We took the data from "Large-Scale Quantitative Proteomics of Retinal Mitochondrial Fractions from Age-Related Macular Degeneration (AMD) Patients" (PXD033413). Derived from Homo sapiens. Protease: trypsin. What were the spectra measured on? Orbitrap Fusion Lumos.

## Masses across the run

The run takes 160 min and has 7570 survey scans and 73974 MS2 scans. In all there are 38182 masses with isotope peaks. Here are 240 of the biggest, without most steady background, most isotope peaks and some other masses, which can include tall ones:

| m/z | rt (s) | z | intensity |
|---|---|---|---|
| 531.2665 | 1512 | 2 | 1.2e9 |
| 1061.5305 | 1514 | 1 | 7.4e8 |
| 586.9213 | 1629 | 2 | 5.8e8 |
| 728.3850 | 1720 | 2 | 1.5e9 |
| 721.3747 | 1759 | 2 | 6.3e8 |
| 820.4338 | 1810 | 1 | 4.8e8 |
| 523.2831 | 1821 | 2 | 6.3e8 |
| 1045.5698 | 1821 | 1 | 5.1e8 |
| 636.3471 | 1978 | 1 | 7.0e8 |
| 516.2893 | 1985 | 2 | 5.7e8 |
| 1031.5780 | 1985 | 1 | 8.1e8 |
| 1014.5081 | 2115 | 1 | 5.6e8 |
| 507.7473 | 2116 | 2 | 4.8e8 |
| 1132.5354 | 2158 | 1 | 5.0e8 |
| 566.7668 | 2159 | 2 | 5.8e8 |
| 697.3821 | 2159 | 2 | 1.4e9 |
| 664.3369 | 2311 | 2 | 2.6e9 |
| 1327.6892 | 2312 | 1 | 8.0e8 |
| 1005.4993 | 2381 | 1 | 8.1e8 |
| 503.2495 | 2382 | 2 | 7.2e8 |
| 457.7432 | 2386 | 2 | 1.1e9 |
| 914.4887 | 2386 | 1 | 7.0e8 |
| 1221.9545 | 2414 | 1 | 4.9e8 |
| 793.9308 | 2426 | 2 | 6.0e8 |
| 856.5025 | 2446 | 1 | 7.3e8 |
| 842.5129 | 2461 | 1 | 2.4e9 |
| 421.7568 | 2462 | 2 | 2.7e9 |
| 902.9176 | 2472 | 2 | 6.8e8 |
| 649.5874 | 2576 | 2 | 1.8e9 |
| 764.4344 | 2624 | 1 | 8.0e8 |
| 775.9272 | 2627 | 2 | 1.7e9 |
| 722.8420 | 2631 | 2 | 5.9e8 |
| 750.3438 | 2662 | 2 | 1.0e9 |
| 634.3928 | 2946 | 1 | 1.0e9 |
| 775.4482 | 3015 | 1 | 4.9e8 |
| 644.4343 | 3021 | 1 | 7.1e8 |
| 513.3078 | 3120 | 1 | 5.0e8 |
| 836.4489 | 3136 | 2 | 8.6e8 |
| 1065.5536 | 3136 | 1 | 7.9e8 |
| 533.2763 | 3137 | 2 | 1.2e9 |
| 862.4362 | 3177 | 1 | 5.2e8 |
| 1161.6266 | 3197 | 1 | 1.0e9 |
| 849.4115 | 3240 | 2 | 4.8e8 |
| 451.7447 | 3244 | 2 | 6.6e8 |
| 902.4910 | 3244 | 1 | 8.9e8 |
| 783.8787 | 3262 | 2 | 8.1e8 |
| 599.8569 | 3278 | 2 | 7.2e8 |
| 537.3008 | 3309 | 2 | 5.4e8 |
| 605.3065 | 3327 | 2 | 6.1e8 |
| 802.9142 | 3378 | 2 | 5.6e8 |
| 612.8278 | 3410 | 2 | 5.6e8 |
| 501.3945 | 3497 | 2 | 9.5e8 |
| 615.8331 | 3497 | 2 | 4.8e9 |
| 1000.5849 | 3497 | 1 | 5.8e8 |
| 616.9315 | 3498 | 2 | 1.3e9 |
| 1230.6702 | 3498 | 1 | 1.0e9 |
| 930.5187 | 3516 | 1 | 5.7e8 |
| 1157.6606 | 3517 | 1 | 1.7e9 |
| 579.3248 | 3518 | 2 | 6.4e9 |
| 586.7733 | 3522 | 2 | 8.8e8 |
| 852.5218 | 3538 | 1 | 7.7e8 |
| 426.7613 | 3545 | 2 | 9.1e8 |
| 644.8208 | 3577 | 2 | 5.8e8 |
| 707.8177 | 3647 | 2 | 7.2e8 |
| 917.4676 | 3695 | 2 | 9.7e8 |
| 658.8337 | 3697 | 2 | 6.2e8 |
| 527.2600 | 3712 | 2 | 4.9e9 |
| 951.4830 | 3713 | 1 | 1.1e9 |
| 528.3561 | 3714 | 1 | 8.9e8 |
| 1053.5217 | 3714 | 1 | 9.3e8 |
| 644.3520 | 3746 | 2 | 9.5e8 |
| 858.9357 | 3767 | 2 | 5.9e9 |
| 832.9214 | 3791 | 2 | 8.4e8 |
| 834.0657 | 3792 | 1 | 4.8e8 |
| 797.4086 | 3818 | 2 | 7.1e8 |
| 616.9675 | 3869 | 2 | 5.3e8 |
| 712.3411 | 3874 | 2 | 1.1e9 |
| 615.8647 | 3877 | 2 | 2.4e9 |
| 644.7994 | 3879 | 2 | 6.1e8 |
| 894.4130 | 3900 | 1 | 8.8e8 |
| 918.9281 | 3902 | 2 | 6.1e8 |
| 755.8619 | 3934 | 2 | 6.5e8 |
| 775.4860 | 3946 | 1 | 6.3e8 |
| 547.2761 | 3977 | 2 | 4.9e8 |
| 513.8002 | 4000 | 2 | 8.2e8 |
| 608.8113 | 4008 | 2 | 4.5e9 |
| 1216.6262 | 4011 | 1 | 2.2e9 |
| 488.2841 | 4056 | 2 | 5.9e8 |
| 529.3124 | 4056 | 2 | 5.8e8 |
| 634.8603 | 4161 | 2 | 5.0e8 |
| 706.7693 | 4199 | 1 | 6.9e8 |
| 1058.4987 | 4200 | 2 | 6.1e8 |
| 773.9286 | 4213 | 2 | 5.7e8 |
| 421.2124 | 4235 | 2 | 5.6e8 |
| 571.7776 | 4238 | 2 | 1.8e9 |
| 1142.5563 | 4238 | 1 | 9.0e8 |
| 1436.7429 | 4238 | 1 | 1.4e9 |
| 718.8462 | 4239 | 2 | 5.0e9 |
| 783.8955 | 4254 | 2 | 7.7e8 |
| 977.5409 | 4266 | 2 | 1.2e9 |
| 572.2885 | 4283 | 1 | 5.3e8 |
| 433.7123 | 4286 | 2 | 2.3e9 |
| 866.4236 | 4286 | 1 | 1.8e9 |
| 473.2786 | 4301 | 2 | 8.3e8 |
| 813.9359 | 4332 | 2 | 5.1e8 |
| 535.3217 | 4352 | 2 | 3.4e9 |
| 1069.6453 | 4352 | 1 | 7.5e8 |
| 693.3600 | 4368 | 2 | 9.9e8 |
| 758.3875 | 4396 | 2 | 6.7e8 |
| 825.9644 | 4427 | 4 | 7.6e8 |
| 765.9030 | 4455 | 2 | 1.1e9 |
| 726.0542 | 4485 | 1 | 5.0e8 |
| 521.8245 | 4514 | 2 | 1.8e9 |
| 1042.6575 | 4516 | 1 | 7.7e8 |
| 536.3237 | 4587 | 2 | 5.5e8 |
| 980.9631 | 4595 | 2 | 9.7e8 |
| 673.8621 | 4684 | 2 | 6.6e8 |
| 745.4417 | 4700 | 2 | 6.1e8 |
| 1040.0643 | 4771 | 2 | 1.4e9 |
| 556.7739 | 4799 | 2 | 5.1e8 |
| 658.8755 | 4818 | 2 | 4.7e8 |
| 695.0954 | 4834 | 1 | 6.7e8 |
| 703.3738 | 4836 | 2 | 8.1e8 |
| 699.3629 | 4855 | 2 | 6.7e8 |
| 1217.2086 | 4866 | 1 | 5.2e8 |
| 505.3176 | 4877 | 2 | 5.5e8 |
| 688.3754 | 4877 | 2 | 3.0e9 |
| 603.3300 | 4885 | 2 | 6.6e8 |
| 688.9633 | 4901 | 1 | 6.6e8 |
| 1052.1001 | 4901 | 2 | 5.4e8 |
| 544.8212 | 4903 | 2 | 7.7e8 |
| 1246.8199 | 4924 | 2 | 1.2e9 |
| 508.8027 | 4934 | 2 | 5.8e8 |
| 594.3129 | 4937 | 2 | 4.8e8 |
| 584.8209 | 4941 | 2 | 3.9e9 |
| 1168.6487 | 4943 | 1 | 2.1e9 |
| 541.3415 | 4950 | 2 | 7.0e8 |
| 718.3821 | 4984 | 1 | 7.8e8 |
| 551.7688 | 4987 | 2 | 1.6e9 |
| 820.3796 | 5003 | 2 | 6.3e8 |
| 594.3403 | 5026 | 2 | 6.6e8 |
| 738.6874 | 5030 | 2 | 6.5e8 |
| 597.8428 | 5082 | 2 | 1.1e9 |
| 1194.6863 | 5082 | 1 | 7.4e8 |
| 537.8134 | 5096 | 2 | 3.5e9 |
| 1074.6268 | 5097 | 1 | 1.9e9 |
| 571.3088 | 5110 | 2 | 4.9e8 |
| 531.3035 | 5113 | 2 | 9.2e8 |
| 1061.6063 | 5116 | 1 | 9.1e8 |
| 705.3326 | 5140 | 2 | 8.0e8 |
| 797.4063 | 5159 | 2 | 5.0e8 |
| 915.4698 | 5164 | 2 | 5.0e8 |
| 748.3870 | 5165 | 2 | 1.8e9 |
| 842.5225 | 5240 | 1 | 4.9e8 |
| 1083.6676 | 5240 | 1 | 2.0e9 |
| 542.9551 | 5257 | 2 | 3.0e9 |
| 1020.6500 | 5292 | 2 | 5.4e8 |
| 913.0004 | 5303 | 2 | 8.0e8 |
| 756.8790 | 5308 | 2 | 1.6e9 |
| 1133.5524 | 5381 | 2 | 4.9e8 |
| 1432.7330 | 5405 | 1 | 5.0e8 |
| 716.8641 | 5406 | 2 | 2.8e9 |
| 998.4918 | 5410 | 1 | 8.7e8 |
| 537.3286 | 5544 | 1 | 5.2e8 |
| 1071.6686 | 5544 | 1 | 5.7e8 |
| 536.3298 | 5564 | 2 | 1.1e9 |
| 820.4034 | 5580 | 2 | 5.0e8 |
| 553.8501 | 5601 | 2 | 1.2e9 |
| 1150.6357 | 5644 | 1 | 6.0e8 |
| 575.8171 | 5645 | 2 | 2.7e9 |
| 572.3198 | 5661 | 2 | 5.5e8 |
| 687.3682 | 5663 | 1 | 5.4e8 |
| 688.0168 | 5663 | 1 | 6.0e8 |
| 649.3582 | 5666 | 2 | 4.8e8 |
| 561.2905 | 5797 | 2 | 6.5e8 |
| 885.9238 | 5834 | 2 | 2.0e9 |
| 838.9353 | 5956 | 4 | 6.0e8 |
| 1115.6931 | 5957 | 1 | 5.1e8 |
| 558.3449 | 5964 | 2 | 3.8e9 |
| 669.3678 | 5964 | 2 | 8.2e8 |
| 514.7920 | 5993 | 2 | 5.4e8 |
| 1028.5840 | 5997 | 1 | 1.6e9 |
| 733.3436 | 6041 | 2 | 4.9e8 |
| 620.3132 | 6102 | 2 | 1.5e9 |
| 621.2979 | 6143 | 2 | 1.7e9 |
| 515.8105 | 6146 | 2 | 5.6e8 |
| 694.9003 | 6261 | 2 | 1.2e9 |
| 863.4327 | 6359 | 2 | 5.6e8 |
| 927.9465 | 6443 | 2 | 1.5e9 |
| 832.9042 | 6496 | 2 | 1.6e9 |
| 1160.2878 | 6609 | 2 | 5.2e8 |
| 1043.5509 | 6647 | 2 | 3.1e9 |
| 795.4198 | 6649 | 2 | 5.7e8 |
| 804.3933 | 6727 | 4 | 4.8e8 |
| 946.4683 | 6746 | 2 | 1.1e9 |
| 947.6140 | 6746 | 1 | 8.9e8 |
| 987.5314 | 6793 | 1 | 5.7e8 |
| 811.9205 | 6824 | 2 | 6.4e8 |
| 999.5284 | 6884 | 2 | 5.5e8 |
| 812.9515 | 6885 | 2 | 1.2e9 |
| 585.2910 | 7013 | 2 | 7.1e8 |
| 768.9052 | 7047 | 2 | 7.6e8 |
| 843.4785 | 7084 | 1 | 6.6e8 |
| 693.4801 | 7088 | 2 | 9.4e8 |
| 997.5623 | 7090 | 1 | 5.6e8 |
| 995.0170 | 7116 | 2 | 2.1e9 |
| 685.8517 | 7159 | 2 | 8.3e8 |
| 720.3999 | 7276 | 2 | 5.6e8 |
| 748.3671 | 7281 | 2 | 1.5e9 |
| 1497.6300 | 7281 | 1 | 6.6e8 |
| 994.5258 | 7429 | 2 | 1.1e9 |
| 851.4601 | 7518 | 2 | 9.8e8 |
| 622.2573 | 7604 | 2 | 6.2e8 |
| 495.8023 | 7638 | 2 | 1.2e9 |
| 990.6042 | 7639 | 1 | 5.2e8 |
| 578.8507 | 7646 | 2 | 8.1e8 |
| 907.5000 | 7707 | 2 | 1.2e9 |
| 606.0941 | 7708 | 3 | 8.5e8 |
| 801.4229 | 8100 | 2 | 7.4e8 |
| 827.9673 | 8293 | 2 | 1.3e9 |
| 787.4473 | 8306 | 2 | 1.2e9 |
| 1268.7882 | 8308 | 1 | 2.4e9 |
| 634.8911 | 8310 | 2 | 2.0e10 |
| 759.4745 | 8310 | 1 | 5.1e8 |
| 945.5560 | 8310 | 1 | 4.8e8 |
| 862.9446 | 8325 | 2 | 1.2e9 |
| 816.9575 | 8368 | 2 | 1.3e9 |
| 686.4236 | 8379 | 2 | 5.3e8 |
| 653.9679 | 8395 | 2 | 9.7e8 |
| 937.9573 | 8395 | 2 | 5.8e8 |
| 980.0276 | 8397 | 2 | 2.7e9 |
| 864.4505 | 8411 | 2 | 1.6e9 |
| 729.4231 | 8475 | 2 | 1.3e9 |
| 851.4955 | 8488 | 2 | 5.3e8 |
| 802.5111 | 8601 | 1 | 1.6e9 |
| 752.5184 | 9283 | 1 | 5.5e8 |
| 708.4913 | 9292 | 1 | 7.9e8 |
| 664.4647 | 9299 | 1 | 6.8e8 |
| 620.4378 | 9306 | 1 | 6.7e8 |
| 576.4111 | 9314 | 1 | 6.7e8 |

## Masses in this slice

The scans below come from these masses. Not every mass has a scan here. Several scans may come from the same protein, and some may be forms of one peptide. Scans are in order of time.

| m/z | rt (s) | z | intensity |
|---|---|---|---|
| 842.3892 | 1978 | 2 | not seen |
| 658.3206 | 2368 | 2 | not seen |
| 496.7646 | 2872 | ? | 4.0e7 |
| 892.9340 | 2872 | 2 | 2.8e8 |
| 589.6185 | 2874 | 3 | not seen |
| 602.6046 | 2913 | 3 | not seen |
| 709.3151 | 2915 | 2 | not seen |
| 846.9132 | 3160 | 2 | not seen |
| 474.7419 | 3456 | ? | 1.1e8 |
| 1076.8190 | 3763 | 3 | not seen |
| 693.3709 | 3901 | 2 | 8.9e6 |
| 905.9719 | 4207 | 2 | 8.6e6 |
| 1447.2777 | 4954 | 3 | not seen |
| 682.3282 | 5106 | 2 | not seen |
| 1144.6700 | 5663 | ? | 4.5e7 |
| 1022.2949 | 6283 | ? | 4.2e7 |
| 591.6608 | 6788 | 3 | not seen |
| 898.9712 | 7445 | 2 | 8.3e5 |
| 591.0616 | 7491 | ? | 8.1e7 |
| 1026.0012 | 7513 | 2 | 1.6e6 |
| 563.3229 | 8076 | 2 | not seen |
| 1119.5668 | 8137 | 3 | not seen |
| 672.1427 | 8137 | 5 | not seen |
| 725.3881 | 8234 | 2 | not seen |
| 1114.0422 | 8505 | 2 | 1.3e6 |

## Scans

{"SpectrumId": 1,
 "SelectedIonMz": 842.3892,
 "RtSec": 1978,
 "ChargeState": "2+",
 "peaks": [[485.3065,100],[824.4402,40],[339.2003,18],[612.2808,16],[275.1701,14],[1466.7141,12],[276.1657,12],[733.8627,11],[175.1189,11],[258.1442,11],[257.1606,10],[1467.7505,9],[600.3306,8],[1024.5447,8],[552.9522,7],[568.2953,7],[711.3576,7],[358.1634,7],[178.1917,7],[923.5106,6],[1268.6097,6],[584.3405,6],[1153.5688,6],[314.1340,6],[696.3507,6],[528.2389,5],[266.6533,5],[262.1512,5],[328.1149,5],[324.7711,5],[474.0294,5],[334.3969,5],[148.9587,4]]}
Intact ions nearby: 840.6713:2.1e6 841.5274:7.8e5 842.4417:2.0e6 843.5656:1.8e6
First choice: GC[+57.0215]PTDETVLVHENGR - 0.99
Source protein: Beta-tectorin (TECTB, Q96PL2)
Annotation: 175.1189: y1, 314.1340: int. PTD, 568.2953: y10-H2O^2, 612.2808: y5, 711.3576: y6, 733.8627: y13^2, 824.4402: y7, 923.5106: y8, 1024.5447: y9, 1268.6097: y11, 1466.7141: y13

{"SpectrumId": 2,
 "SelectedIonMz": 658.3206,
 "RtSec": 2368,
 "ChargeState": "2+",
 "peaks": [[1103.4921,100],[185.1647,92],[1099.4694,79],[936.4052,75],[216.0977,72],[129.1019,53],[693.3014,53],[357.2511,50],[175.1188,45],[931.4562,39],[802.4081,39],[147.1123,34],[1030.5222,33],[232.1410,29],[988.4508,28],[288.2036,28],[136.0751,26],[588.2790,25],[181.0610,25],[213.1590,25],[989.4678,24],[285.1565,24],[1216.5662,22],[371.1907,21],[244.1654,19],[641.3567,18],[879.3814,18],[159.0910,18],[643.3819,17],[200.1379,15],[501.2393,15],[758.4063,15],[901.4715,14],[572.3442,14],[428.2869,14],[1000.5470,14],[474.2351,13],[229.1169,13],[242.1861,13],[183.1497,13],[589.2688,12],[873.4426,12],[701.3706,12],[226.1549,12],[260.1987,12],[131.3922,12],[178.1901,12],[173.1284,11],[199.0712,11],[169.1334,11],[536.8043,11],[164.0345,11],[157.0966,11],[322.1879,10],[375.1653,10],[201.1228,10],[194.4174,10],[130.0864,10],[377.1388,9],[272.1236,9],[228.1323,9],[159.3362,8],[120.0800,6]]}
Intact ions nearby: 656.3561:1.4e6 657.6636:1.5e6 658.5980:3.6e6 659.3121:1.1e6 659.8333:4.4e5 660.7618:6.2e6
First choice: VLDDDDAGSAPLK - 0.99
Source protein: Basigin (BSG, P35613)
Annotation: 129.1019: y1-H2O, 130.0864: y1-NH3, 147.1123: y1, 185.1647: a2, 213.1590: b2, 216.0977: int. AGS, 242.1861: y2-H2O, 260.1987: y2, 322.1879: y7^2, 357.2511: y3, 371.1907: y8-NH3^2, 428.2869: y4, 572.3442: y6, 643.3819: y7, 758.4063: y8, 873.4426: y9, 988.4508: y10, 1103.4921: y11, 1216.5662: y12

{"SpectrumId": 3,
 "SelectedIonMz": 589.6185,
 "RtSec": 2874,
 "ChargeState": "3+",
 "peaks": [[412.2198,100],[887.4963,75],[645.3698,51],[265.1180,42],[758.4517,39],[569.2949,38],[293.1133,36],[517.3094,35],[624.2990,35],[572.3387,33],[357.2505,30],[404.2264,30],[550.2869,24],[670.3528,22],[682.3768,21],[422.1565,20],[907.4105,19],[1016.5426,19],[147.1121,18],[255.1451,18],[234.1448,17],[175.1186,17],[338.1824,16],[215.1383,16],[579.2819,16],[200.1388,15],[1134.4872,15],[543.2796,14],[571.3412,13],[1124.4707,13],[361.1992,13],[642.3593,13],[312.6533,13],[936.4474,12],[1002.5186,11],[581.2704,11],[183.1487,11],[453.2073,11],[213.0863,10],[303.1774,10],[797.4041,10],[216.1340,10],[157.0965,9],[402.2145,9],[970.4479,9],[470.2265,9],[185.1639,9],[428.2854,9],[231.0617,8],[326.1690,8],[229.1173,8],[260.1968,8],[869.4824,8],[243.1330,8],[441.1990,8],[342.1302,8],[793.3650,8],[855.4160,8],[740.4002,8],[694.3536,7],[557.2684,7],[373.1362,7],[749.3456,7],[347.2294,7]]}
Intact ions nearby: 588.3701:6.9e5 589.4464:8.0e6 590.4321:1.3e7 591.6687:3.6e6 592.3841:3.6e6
Against scan 2, this peptide measures about 451.21 Da heavier. Shared peaks include that scan's y1, y2, y3, y4 and y6.
First choice: KPEDVLDDDD[-18.0106]AGSAPLK - 0.65; KPEDVLDDD[-18.0106]DAGSAPLK - 0.15; KPEDVLDD[-18.0106]DDAGSAPLK - 0.05
Source protein: Basigin (BSG, P35613)
Annotation for the first candidate: 147.1121: y1, 260.1968: y2, 357.2505: y3, 428.2854: y4, 470.2265: b4, 569.2949: b5, 572.3387: y6, 682.3768: b6, 740.4002: y8, 797.4041: b7, 855.4160: y9, 970.4479: y10, 1124.4707: b10

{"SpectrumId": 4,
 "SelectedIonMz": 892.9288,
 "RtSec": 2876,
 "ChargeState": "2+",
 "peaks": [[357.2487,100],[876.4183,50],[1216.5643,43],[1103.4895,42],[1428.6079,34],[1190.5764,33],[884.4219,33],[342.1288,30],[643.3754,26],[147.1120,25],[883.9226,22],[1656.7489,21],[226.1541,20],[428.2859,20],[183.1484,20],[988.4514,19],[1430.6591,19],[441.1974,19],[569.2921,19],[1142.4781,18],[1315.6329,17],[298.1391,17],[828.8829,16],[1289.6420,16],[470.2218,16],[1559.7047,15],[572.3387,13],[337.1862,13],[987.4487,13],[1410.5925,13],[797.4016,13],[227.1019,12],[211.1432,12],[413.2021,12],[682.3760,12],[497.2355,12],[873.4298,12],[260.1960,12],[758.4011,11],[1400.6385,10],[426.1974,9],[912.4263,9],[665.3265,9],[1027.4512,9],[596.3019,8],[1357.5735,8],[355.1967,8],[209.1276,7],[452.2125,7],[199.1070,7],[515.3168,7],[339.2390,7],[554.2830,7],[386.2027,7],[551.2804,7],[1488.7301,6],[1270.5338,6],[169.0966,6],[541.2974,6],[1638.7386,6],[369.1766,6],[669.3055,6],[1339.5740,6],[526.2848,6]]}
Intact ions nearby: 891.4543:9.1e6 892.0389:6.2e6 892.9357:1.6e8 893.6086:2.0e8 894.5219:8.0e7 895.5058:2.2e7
Relative to scan 2, this peptide measures about 469.22 Da heavier. Shared peaks include scan 2's y4, y6, y7, y8, y9, y10, y11 and y12. Shifted by that mass: scan 2's b2 to 682.3760 (b6 here).
First choice: KPEDVLDDDDAGSAPLK - 0.99
Source protein: Basigin (BSG, P35613)
Annotation: 147.1120: y1, 169.0966: int. AP, 183.1484: int. PL-CO, 199.1070: int. PE-CO, 209.1276: b2-NH3, 211.1432: int. PL, 226.1541: b2, 227.1019: int. PE, 260.1960: y2, 337.1862: b3-H2O, 339.2390: y3-H2O, 342.1288: int. PED, 355.1967: b3, 357.2487: y3, 428.2859: y4, 441.1974: int. PEDV, 452.2125: b4-H2O, 470.2218: b4, 515.3168: y5, 541.2974: a5, 551.2804: b5-H2O, 554.2830: int. PEDVL, 569.2921: b5, 572.3387: y6, 643.3754: y7, 669.3055: int. PEDVLD, 682.3760: b6, 758.4011: y8, 797.4016: b7, 828.8829: y16^2, 873.4298: y9, 883.9226: precursor-H2O^2, 884.4219: precursor-NH3^2, 912.4263: b8, 988.4514: y10, 1027.4512: b9, 1103.4895: y11, 1142.4781: b10, 1216.5643: y12, 1270.5338: b12, 1315.6329: y13, 1339.5740: b13-H2O, 1357.5735: b13, 1410.5925: b14-H2O, 1428.6079: b14, 1430.6591: y14, 1559.7047: y15, 1638.7386: b16, 1656.7489: y16

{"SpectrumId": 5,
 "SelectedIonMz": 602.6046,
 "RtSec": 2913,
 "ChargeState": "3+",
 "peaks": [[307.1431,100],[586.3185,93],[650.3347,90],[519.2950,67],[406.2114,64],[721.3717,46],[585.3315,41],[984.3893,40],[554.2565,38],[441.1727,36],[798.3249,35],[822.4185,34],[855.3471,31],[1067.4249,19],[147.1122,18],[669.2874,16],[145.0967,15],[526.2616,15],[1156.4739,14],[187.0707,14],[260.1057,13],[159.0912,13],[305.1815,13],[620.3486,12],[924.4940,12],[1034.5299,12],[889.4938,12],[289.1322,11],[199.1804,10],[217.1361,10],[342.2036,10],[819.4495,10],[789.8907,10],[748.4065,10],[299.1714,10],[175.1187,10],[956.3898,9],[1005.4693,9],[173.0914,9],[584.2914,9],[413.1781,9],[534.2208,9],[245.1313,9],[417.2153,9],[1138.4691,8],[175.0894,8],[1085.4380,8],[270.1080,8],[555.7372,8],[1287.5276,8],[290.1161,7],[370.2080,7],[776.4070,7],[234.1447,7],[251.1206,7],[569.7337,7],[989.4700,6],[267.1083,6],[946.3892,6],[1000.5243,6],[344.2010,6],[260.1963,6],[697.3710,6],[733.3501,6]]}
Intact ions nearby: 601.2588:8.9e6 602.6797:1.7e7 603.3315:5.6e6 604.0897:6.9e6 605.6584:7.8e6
First choice: SSEHIN[+0.9840]EGETAMLVC[+57.0215]K - 0.99
Source protein: Basigin (BSG, P35613)
Annotation: 145.0967: int. TA-CO, 147.1122: y1, 173.0914: int. TA, 187.0707: int. EG, 217.1361: int. ML-CO, 245.1313: int. ML, 260.1057: int. VC[+57.0215], 267.1083: int. EH, 289.1322: y2-H2O, 290.1161: y2-NH3, 307.1431: y2, 344.2010: int. MLV, 406.2114: y3, 413.1781: a4, 417.2153: int. TAML, 441.1727: b4, 519.2950: y4, 526.2616: a5, 534.2208: b10-H2O^2, 554.2565: b5, 569.7337: b11-H2O^2, 650.3347: y5, 669.2874: b6, 721.3717: y6, 798.3249: b7, 822.4185: y7, 855.3471: b8, 956.3898: a9, 984.3893: b9, 1067.4249: b10-H2O, 1085.4380: b10, 1138.4691: b11-H2O, 1156.4739: b11

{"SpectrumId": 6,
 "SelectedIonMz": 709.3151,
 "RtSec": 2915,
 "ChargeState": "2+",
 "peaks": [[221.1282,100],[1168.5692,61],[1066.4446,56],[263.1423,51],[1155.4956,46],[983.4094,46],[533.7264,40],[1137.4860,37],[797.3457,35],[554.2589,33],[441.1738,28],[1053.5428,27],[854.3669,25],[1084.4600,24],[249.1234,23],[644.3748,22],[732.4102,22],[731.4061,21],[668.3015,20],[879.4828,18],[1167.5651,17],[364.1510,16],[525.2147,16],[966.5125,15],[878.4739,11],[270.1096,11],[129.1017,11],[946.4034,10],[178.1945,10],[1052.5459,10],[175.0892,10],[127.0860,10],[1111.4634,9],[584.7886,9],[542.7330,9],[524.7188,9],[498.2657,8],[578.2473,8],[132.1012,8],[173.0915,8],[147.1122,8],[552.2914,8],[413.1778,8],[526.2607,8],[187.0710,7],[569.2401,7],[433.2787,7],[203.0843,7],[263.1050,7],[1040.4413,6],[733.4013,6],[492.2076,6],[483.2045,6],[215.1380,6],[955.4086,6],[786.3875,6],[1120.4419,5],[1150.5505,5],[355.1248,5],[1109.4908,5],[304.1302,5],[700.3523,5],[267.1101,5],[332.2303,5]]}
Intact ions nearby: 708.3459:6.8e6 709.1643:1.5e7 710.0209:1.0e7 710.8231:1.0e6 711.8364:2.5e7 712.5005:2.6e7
First choice: SSEHINEGETAML - 0.99
Source protein: Basigin (BSG, P35613)
Annotation: 132.1012: y1, 173.0915: int. TA, 175.0892: int. AM-CO, 187.0710: int. EG, 203.0843: int. AM, 263.1423: y2, 267.1101: int. EH, 413.1778: a4, 441.1738: b4, 483.2045: b9-H2O^2, 492.2076: b9^2, 526.2607: a5, 533.7264: b10-H2O^2, 542.7330: b10^2, 554.2589: b5, 569.2401: b11-H2O^2, 578.2473: b11^2, 668.3015: b6, 797.3457: b7, 854.3669: b8, 955.4086: a9, 983.4094: b9, 1066.4446: b10-H2O, 1084.4600: b10, 1137.4860: b11-H2O, 1155.4956: b11

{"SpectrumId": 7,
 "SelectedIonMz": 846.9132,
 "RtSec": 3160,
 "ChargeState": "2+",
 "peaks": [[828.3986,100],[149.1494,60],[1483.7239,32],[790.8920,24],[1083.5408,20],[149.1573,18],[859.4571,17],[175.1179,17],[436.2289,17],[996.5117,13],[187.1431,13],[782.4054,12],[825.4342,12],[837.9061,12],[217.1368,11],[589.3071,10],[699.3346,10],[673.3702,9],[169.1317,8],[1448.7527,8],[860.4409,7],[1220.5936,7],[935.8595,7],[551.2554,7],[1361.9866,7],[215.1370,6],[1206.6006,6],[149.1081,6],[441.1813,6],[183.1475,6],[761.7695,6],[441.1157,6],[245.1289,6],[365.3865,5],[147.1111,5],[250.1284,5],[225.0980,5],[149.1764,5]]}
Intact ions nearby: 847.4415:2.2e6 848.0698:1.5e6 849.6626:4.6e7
First choice: TLEEHSHWVWNVR - 0.99
Source protein: EARP and GARP complex-interacting protein 1 (EIPR1, Q53HC9)
Annotation: 175.1179: y1, 187.1431: a2, 215.1370: b2, 551.2554: b9-H2O^2, 673.3702: y5, 837.9061: precursor-H2O^2, 859.4571: y6, 996.5117: y7, 1083.5408: y8, 1220.5936: y9

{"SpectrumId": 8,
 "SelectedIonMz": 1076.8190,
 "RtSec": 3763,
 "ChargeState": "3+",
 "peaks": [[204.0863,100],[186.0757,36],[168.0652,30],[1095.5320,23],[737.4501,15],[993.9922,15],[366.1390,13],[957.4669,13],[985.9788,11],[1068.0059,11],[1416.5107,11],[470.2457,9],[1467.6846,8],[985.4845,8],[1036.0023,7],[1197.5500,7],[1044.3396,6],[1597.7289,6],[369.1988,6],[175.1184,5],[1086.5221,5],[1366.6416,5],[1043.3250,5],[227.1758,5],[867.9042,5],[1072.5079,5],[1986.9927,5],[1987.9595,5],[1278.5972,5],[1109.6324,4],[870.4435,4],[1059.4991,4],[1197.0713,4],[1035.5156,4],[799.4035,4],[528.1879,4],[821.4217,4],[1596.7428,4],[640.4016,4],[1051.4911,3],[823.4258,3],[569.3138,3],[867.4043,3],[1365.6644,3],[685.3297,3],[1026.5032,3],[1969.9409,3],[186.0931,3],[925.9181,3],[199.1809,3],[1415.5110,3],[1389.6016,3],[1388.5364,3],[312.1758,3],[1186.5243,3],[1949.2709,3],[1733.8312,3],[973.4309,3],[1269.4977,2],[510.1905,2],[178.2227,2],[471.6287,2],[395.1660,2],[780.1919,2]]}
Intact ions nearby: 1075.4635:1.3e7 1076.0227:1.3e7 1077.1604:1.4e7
First choice: ILLTC[+57.0215]SLNDSATEVTGHR with an N-glycan of about 1241 Da, composition not settled - 0.90
Source protein: Basigin (BSG, P35613)
Annotation: 168.0652: oxonium HexNAc-2H2O, 175.1184: y1, 186.0757: oxonium HexNAc-H2O, 199.1809: a2, 204.0863: oxonium HexNAc, 227.1758: b2, 312.1758: y2, 366.1390: oxonium HexHexNAc, 369.1988: y3, 470.2457: y4, 528.1879: oxonium Hex2HexNAc, 569.3138: y5, 685.3297: y13-NH3^2, 799.4035: y7, 870.4435: y8, 957.4669: y9, 993.9922: Y0^2, 1072.5079: y10, 1095.5320: Y1^2, 1186.5243: y11, 1197.0713: Y2^2, 1986.9927: Y0

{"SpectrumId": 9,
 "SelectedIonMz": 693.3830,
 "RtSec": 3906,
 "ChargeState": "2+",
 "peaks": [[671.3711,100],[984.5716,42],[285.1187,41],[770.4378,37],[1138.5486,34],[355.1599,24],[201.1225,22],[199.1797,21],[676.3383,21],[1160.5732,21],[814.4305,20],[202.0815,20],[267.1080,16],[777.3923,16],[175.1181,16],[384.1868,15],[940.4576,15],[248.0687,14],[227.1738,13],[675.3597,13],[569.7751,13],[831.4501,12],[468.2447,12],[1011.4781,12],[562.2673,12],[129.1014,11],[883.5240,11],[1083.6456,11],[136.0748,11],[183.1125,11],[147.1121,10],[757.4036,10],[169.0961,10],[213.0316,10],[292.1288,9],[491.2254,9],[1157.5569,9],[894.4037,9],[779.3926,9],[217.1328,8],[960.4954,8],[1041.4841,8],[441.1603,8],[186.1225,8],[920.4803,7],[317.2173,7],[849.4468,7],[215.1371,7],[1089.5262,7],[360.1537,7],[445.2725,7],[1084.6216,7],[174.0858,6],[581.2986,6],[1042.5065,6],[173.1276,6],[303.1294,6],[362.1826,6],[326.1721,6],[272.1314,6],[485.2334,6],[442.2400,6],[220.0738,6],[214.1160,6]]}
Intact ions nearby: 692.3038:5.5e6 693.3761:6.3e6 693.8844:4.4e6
First choice: NSTVTLVPEQIGK - 0.99
Source protein: TOM1-like protein 1 (TOM1L1, O75674)
Annotation: 129.1014: y1-H2O, 147.1121: y1, 174.0858: a2, 186.1225: y2-H2O, 202.0815: b2, 285.1187: b3-H2O, 303.1294: b3, 317.2173: y3, 326.1721: int. VPE, 355.1599: int. PEQ, 384.1868: b4-H2O, 445.2725: y4, 468.2447: int. PEQI, 485.2334: b5-H2O, 671.3711: y6, 770.4378: y7, 883.5240: y8, 984.5716: y9, 1083.6456: y10

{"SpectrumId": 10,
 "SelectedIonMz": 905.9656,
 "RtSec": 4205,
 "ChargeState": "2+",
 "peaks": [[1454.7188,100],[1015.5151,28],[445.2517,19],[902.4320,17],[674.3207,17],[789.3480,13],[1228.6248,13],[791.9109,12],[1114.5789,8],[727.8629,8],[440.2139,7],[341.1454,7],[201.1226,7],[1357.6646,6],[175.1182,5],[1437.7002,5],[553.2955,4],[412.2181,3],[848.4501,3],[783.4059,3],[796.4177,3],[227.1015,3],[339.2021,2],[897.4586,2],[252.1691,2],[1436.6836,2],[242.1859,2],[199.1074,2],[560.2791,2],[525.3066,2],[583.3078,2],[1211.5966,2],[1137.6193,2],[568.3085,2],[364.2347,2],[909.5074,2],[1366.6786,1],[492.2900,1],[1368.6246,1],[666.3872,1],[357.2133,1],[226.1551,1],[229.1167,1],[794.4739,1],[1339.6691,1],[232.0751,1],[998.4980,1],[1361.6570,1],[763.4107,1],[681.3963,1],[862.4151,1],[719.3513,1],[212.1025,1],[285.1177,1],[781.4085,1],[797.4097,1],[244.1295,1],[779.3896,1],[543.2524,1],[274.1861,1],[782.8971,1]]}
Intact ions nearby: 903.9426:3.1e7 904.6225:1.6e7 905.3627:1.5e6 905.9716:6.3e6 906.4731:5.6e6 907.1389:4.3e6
First choice: DLKPENVLLDNDGNVR - 0.99
Source protein: Rhodopsin kinase GRK1 (GRK1, Q15835)
Annotation: 175.1182: y1, 199.1074: int. PE-CO, 201.1226: a2, 226.1551: int. KP, 227.1015: int. PE, 229.1167: b2, 242.1859: int. LK, 274.1861: y2, 339.2021: b3-H2O, 341.1454: int. PEN, 357.2133: b3, 440.2139: int. PENV, 445.2517: y4, 543.2524: y5-NH3, 553.2955: int. PENVL, 560.2791: y5, 583.3078: b5, 674.3207: y6, 719.3513: y13-NH3^2, 727.8629: y13^2, 779.3896: b7-NH3, 782.8971: y14-H2O^2, 783.4059: y14-NH3^2, 789.3480: y7, 791.9109: y14^2, 796.4177: b7, 848.4501: y15^2, 897.4586: precursor-NH3^2, 902.4320: y8, 909.5074: b8, 998.4980: y9-NH3, 1015.5151: y9, 1114.5789: y10, 1137.6193: b10, 1211.5966: y11-NH3, 1228.6248: y11, 1339.6691: y12-H2O, 1357.6646: y12, 1366.6786: b12, 1437.7002: y13-NH3, 1454.7188: y13

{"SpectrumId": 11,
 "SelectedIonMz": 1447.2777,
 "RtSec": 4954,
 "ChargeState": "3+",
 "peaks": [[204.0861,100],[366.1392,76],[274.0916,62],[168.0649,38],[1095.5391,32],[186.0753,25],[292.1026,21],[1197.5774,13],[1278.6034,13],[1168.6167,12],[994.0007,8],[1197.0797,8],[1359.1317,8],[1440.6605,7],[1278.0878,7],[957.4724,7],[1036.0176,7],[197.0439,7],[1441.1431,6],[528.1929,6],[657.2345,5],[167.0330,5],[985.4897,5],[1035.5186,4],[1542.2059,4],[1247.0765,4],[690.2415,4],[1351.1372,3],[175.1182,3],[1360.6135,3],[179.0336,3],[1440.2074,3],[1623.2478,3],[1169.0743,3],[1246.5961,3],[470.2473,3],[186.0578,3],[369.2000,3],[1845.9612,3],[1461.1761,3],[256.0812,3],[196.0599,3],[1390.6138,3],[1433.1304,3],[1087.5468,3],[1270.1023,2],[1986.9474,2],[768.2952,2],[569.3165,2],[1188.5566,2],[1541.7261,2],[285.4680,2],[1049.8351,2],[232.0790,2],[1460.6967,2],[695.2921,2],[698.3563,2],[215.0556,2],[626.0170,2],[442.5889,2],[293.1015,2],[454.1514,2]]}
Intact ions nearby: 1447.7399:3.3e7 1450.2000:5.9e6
First choice: ILLTC[+57.0215]SLNDSATEVTGHR plus an N-glycan near 2353 Da; its composition is open - 0.90
Source protein: Basigin (BSG, P35613)
Annotation: 168.0649: oxonium HexNAc-2H2O, 175.1182: y1, 186.0753: oxonium HexNAc-H2O, 204.0861: oxonium HexNAc, 366.1392: oxonium HexHexNAc, 369.2000: y3, 470.2473: y4, 528.1929: oxonium Hex2HexNAc, 569.3165: y5, 698.3563: y6, 957.4724: y9, 994.0007: Y0^2, 1095.5391: Y1^2, 1197.0797: Y2^2, 1197.5774: Y2^2 M+1, 1278.0878: Y3^2, 1359.1317: Y4^2

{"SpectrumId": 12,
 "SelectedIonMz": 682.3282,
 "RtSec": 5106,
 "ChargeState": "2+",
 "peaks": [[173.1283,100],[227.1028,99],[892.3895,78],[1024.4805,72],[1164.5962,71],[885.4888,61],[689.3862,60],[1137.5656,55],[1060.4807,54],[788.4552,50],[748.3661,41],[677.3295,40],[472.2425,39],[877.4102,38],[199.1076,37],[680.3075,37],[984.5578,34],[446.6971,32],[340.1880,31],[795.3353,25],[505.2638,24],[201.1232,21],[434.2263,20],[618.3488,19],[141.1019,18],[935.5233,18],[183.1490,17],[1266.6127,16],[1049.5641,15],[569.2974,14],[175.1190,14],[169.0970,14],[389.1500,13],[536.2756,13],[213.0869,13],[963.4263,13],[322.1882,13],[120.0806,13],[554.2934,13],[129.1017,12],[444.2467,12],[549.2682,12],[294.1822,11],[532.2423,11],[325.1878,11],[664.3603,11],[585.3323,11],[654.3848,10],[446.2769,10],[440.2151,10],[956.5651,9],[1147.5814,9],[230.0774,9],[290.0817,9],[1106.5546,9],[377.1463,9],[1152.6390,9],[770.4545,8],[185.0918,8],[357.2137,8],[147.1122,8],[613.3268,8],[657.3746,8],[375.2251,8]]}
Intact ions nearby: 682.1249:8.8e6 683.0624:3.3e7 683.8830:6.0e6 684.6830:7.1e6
First choice: PEIFEAPEEFR - 0.99
Source protein: Cytochrome P450 7B1 (CYP7B1, O75881)
Annotation: 120.0806: imm(F), 175.1190: y1, 199.1076: a2, 227.1028: b2, 322.1882: y2, 340.1880: b3, 677.3295: y5, 748.3661: y6, 877.4102: y7, 1024.4805: y8, 1137.5656: y9, 1266.6127: y10

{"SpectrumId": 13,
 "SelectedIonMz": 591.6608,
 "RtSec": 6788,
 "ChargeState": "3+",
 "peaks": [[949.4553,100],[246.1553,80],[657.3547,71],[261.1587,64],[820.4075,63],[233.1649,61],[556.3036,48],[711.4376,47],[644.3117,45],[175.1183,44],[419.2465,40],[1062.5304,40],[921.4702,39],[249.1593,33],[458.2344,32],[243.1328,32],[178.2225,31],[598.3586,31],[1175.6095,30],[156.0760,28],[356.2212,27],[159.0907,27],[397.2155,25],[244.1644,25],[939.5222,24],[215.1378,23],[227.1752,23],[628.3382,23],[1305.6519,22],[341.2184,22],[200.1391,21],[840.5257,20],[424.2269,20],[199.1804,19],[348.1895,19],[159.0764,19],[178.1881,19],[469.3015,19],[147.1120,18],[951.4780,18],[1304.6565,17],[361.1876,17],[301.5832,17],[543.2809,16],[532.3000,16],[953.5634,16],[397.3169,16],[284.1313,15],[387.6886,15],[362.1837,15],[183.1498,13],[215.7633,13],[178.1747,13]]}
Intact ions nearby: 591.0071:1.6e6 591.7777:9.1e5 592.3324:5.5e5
First choice: KNLLELIEYTHMLR - 0.99
Source protein: V-type proton ATPase 116 kDa subunit a 2 (ATP6V0A2, Q9Y487)
Annotation: 175.1183: y1, 341.2184: int. NLL, 356.2212: b6^2, 419.2465: y3, 469.3015: int. LLEL, 556.3036: y4, 598.3586: b5, 644.3117: y10-NH3^2, 657.3547: y5, 711.4376: b6, 820.4075: y6, 949.4553: y7, 953.5634: b8, 1062.5304: y8, 1175.6095: y9, 1304.6565: y10, 1305.6519: y10 M+1

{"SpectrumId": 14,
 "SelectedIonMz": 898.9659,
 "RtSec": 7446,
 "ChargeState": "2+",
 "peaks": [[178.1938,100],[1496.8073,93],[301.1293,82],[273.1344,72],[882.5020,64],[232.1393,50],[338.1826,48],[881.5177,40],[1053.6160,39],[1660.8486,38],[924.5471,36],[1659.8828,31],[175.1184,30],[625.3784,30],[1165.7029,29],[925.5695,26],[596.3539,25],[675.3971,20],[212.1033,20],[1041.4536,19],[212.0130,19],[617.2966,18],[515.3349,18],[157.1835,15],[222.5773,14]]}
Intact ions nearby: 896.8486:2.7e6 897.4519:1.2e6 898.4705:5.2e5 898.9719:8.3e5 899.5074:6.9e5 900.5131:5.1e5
First choice: HYSDELQSVISHLLR - 0.90
Source protein: Sorting nexin-4 (SNX4, O95219)
Annotation: 175.1184: y1, 273.1344: a2, 301.1293: b2, 338.1826: int. ISH, 625.3784: y5, 1041.4536: b9-H2O, 1165.7029: y10, 1496.8073: y13, 1659.8828: y14

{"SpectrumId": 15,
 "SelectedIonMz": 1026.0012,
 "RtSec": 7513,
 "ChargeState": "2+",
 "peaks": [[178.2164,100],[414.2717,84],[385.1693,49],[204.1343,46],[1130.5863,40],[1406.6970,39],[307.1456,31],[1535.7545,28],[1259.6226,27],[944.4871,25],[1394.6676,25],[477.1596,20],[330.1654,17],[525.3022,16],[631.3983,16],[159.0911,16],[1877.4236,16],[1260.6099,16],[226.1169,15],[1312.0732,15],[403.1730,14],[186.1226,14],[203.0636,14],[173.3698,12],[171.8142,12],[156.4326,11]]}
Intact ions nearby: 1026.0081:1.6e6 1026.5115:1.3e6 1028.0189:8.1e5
First choice: DSLSLEFESVC[+57.0215]LEQPIGK - 0.90
Source protein: Rhodopsin kinase GRK1 (GRK1, Q15835)
Annotation: 186.1226: y2-H2O, 203.0636: b2, 204.1343: y2, 226.1169: int. QP, 330.1654: int. SLE, 385.1693: b4-H2O, 414.2717: y4, 525.3022: y5-NH3, 944.4871: y8, 1130.5863: y10, 1259.6226: y11, 1406.6970: y12

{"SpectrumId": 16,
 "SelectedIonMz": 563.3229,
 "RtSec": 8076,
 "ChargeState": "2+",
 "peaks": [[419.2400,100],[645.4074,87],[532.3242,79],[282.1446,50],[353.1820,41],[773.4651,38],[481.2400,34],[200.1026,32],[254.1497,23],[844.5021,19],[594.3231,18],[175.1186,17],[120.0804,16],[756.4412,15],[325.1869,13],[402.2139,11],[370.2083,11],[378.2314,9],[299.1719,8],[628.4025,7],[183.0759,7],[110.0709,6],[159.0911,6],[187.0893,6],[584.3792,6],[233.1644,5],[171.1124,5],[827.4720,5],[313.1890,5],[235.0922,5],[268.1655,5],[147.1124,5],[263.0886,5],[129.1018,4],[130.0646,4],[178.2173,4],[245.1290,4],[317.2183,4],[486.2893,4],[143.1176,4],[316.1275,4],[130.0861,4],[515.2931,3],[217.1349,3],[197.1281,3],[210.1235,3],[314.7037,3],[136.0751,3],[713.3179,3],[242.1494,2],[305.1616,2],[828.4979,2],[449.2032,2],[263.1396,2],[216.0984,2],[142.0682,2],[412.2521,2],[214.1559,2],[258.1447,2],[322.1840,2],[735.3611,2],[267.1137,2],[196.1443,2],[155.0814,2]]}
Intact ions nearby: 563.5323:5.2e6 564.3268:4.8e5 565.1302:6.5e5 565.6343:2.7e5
First choice: [-17.0265]-QAVAQILPFR - 0.99
Source protein: GDH/6PGL endoplasmic bifunctional protein (H6PD, O95479)
Annotation: 120.0804: imm(F), 143.1176: int. AV-CO, 155.0814: a2, 171.1124: int. AV, 175.1186: y1, 183.0759: b2, 200.1026: int. AQ, 214.1559: int. QI-CO, 217.1349: int. PF-CO, 242.1494: int. QI, 245.1290: int. PF, 254.1497: a3, 282.1446: b3, 299.1719: int. VAQ, 305.1616: y2-NH3, 313.1890: int. AQI, 322.1840: y2, 325.1869: a4, 353.1820: b4, 370.2083: int. AVAQ, 402.2139: y3-NH3, 412.2521: int. VAQI, 419.2400: y3, 481.2400: b5, 515.2931: y4-NH3, 532.3242: y4, 594.3231: b6, 645.4074: y5, 756.4412: y6-NH3, 773.4651: y6, 827.4720: y7-NH3, 844.5021: y7

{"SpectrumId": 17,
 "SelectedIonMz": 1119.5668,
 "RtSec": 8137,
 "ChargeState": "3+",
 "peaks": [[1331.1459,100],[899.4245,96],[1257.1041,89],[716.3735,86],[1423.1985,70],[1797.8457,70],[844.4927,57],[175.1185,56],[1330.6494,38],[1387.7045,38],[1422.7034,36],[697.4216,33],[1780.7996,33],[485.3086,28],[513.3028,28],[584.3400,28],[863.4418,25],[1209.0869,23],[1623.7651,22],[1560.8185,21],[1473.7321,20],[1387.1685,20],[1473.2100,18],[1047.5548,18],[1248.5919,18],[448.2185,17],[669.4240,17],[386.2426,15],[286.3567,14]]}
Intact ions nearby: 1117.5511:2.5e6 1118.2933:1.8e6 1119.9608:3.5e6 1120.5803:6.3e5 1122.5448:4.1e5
First choice: KGDLVAIFPPVLHGDPEIFEAPEEFRYDR - 0.60
Source protein: Cytochrome P450 7B1 (CYP7B1, O75881), if the peptide is right
Annotation: 175.1185: y1, 485.3086: a5, 513.3028: b5, 584.3400: b6, 669.4240: a7, 697.4216: b7, 844.4927: b8, 899.4245: y14^2, 1248.5919: y21-NH3^2, 1257.1041: y21^2, 1330.6494: y22^2, 1331.1459: y22^2 M+1, 1422.7034: y24^2, 1423.1985: y24^2 M+1, 1780.7996: y14-NH3, 1797.8457: y14

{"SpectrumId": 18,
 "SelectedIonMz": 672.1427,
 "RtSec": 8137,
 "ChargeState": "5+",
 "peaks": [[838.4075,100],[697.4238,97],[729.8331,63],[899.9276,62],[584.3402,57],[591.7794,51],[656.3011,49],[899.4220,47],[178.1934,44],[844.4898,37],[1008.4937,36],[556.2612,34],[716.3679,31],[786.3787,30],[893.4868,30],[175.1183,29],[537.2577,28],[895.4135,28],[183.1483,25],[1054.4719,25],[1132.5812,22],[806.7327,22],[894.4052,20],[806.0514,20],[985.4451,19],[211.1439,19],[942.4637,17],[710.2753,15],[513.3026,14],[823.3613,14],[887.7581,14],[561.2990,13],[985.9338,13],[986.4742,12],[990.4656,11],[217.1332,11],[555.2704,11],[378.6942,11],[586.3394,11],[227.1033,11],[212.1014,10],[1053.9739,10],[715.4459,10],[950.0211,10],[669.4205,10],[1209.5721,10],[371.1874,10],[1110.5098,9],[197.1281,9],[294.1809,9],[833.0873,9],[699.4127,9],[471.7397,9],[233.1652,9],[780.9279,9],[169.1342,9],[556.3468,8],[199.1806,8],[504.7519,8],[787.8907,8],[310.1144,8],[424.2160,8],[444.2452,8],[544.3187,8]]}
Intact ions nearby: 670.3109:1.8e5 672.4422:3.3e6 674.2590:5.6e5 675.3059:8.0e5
First choice: KGDLVAIFPPVLHGDPEIFEAPEEFRYDR - 0.99
Source protein: Cytochrome P450 7B1 (CYP7B1, O75881)
Annotation: 169.1342: int. PV-CO, 175.1183: y1, 197.1281: int. PV, 227.1033: int. PE, 294.1809: int. PPV, 310.1144: int. HGD, 378.6942: y5^2, 513.3026: b5, 556.2612: y8^2, 556.3468: a6, 584.3402: b6, 591.7794: y9^2, 656.3011: y10^2, 697.4238: b7, 729.8331: y11^2, 786.3787: y12^2, 806.0514: y20^3, 838.4075: y21^3, 844.4898: b8, 893.4868: b17^2, 899.4220: y14^2, 899.9276: y14^2 M+1, 950.0211: b18^2, 985.4451: y16^2, 1053.9739: y17^2, 1054.4719: y17^2 M+1, 1110.5098: y18^2
Likely also present: VAHMMPDILLALTDDM[+15.9949]GR [z=3] - 710.2753: y6, 823.3613: y7, 895.4135: b8, 1008.4937: b9

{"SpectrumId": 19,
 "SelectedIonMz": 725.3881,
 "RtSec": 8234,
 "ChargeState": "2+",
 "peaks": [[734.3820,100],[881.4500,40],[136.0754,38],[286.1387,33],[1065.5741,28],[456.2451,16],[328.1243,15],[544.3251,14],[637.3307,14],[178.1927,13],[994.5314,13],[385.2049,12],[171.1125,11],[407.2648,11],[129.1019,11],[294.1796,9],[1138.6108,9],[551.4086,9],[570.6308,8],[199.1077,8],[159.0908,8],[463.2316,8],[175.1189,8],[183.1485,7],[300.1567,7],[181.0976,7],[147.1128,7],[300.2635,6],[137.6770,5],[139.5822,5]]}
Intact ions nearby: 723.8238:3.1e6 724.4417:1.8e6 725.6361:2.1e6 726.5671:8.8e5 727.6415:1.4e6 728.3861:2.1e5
First choice: GDLVAIFPPVLHGD - 0.99
Source protein: Cytochrome P450 7B1 (CYP7B1, O75881)
Annotation: 171.1125: int. VA, 286.1387: b3, 294.1796: int. PPV, 328.1243: y3, 385.2049: b4, 407.2648: int. PPVL, 456.2451: b5, 544.3251: int. PPVLH, 637.3307: y6, 734.3820: y7, 881.4500: y8, 994.5314: y9, 1065.5741: y10

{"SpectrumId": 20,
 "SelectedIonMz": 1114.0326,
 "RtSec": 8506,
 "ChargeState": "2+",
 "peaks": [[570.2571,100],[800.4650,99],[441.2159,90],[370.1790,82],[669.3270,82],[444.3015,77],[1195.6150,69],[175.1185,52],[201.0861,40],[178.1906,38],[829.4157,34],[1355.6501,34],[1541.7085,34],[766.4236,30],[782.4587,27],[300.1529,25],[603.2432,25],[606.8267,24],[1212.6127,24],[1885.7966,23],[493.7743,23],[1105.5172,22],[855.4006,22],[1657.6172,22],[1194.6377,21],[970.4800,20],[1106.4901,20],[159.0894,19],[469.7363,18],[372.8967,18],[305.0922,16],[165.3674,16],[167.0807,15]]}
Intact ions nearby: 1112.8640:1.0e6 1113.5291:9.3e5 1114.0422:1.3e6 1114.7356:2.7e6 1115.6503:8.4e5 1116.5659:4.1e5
First choice: C[+39.9949]LIAEVWC[+57.0215]PEADLQDLRR - 0.70
Source protein: V-type proton ATPase 116 kDa subunit a 2 (ATP6V0A2, Q9Y487), if the peptide is right
Annotation: 159.0894: imm(W), 175.1185: y1, 201.0861: int. AE, 300.1529: int. AEV, 370.1790: b3, 441.2159: b4, 444.3015: y3, 570.2571: b5, 606.8267: y10^2, 669.3270: b6, 782.4587: y6-H2O, 800.4650: y6, 829.4157: y13^2, 855.4006: b7, 1105.5172: precursor-NH3^2, 1194.6377: y10-H2O, 1195.6150: y10-NH3, 1212.6127: y10, 1355.6501: y11-NH3, 1541.7085: y12-NH3

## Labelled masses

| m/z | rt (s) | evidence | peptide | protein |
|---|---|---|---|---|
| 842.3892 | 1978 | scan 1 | GC[+57.0215]PTDETVLVHENGR | TECTB |
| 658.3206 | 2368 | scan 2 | VLDDDDAGSAPLK | BSG |
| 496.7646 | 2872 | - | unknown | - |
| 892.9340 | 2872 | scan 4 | KPEDVLDDDDAGSAPLK | BSG |
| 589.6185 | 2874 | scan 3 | KPEDVLDDDD[-18.0106]AGSAPLK (site uncertain) | BSG |
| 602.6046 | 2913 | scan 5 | SSEHIN[+0.9840]EGETAMLVC[+57.0215]K | BSG |
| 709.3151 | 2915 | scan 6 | SSEHINEGETAML | BSG |
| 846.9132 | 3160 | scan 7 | TLEEHSHWVWNVR | EIPR1 |
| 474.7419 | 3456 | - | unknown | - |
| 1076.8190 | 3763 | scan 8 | ILLTC[+57.0215]SLNDSATEVTGHR, glycosylated (about 1241 Da of glycan, composition uncertain) | BSG |
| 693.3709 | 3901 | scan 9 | NSTVTLVPEQIGK | TOM1L1 |
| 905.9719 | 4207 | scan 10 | DLKPENVLLDNDGNVR | GRK1 |
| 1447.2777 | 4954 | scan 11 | ILLTC[+57.0215]SLNDSATEVTGHR, glycosylated (about 2353 Da of glycan, composition uncertain) | BSG |
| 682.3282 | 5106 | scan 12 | PEIFEAPEEFR | CYP7B1 |
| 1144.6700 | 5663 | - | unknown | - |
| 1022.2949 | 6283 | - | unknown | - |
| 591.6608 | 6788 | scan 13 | KNLLELIEYTHMLR | ATP6V0A2 |
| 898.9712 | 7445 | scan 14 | HYSDELQSVISHLLR | SNX4 |
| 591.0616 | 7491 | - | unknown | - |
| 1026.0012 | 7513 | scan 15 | DSLSLEFESVC[+57.0215]LEQPIGK | GRK1 |
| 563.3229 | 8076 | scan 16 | [-17.0265]-QAVAQILPFR | H6PD |
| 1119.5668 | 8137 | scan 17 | KGDLVAIFPPVLHGDPEIFEAPEEFRYDR (uncertain) | CYP7B1, if the peptide is right |
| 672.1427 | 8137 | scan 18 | KGDLVAIFPPVLHGDPEIFEAPEEFRYDR | CYP7B1 |
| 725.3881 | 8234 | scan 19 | GDLVAIFPPVLHGD | CYP7B1 |
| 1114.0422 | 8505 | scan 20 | C[+39.9949]LIAEVWC[+57.0215]PEADLQDLRR (uncertain) | ATP6V0A2, if the peptide is right |

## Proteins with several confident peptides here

- Scans 2, 3, 4, 5, 6, 8 and 11: 5 peptides of Basigin (BSG, P35613). These scans cover residues 153-170, 228-243 and 350-366 of its 385 residues.
- Scans 10 and 15: 2 peptides of Rhodopsin kinase GRK1 (GRK1, Q15835). These scans cover residues 52-69 and 317-332 of its 563 residues.
- Scans 12, 18 and 19: 3 peptides of Cytochrome P450 7B1 (CYP7B1, O75881). These scans cover residues 389-417 of its 506 residues. Scan 17 may belong here too.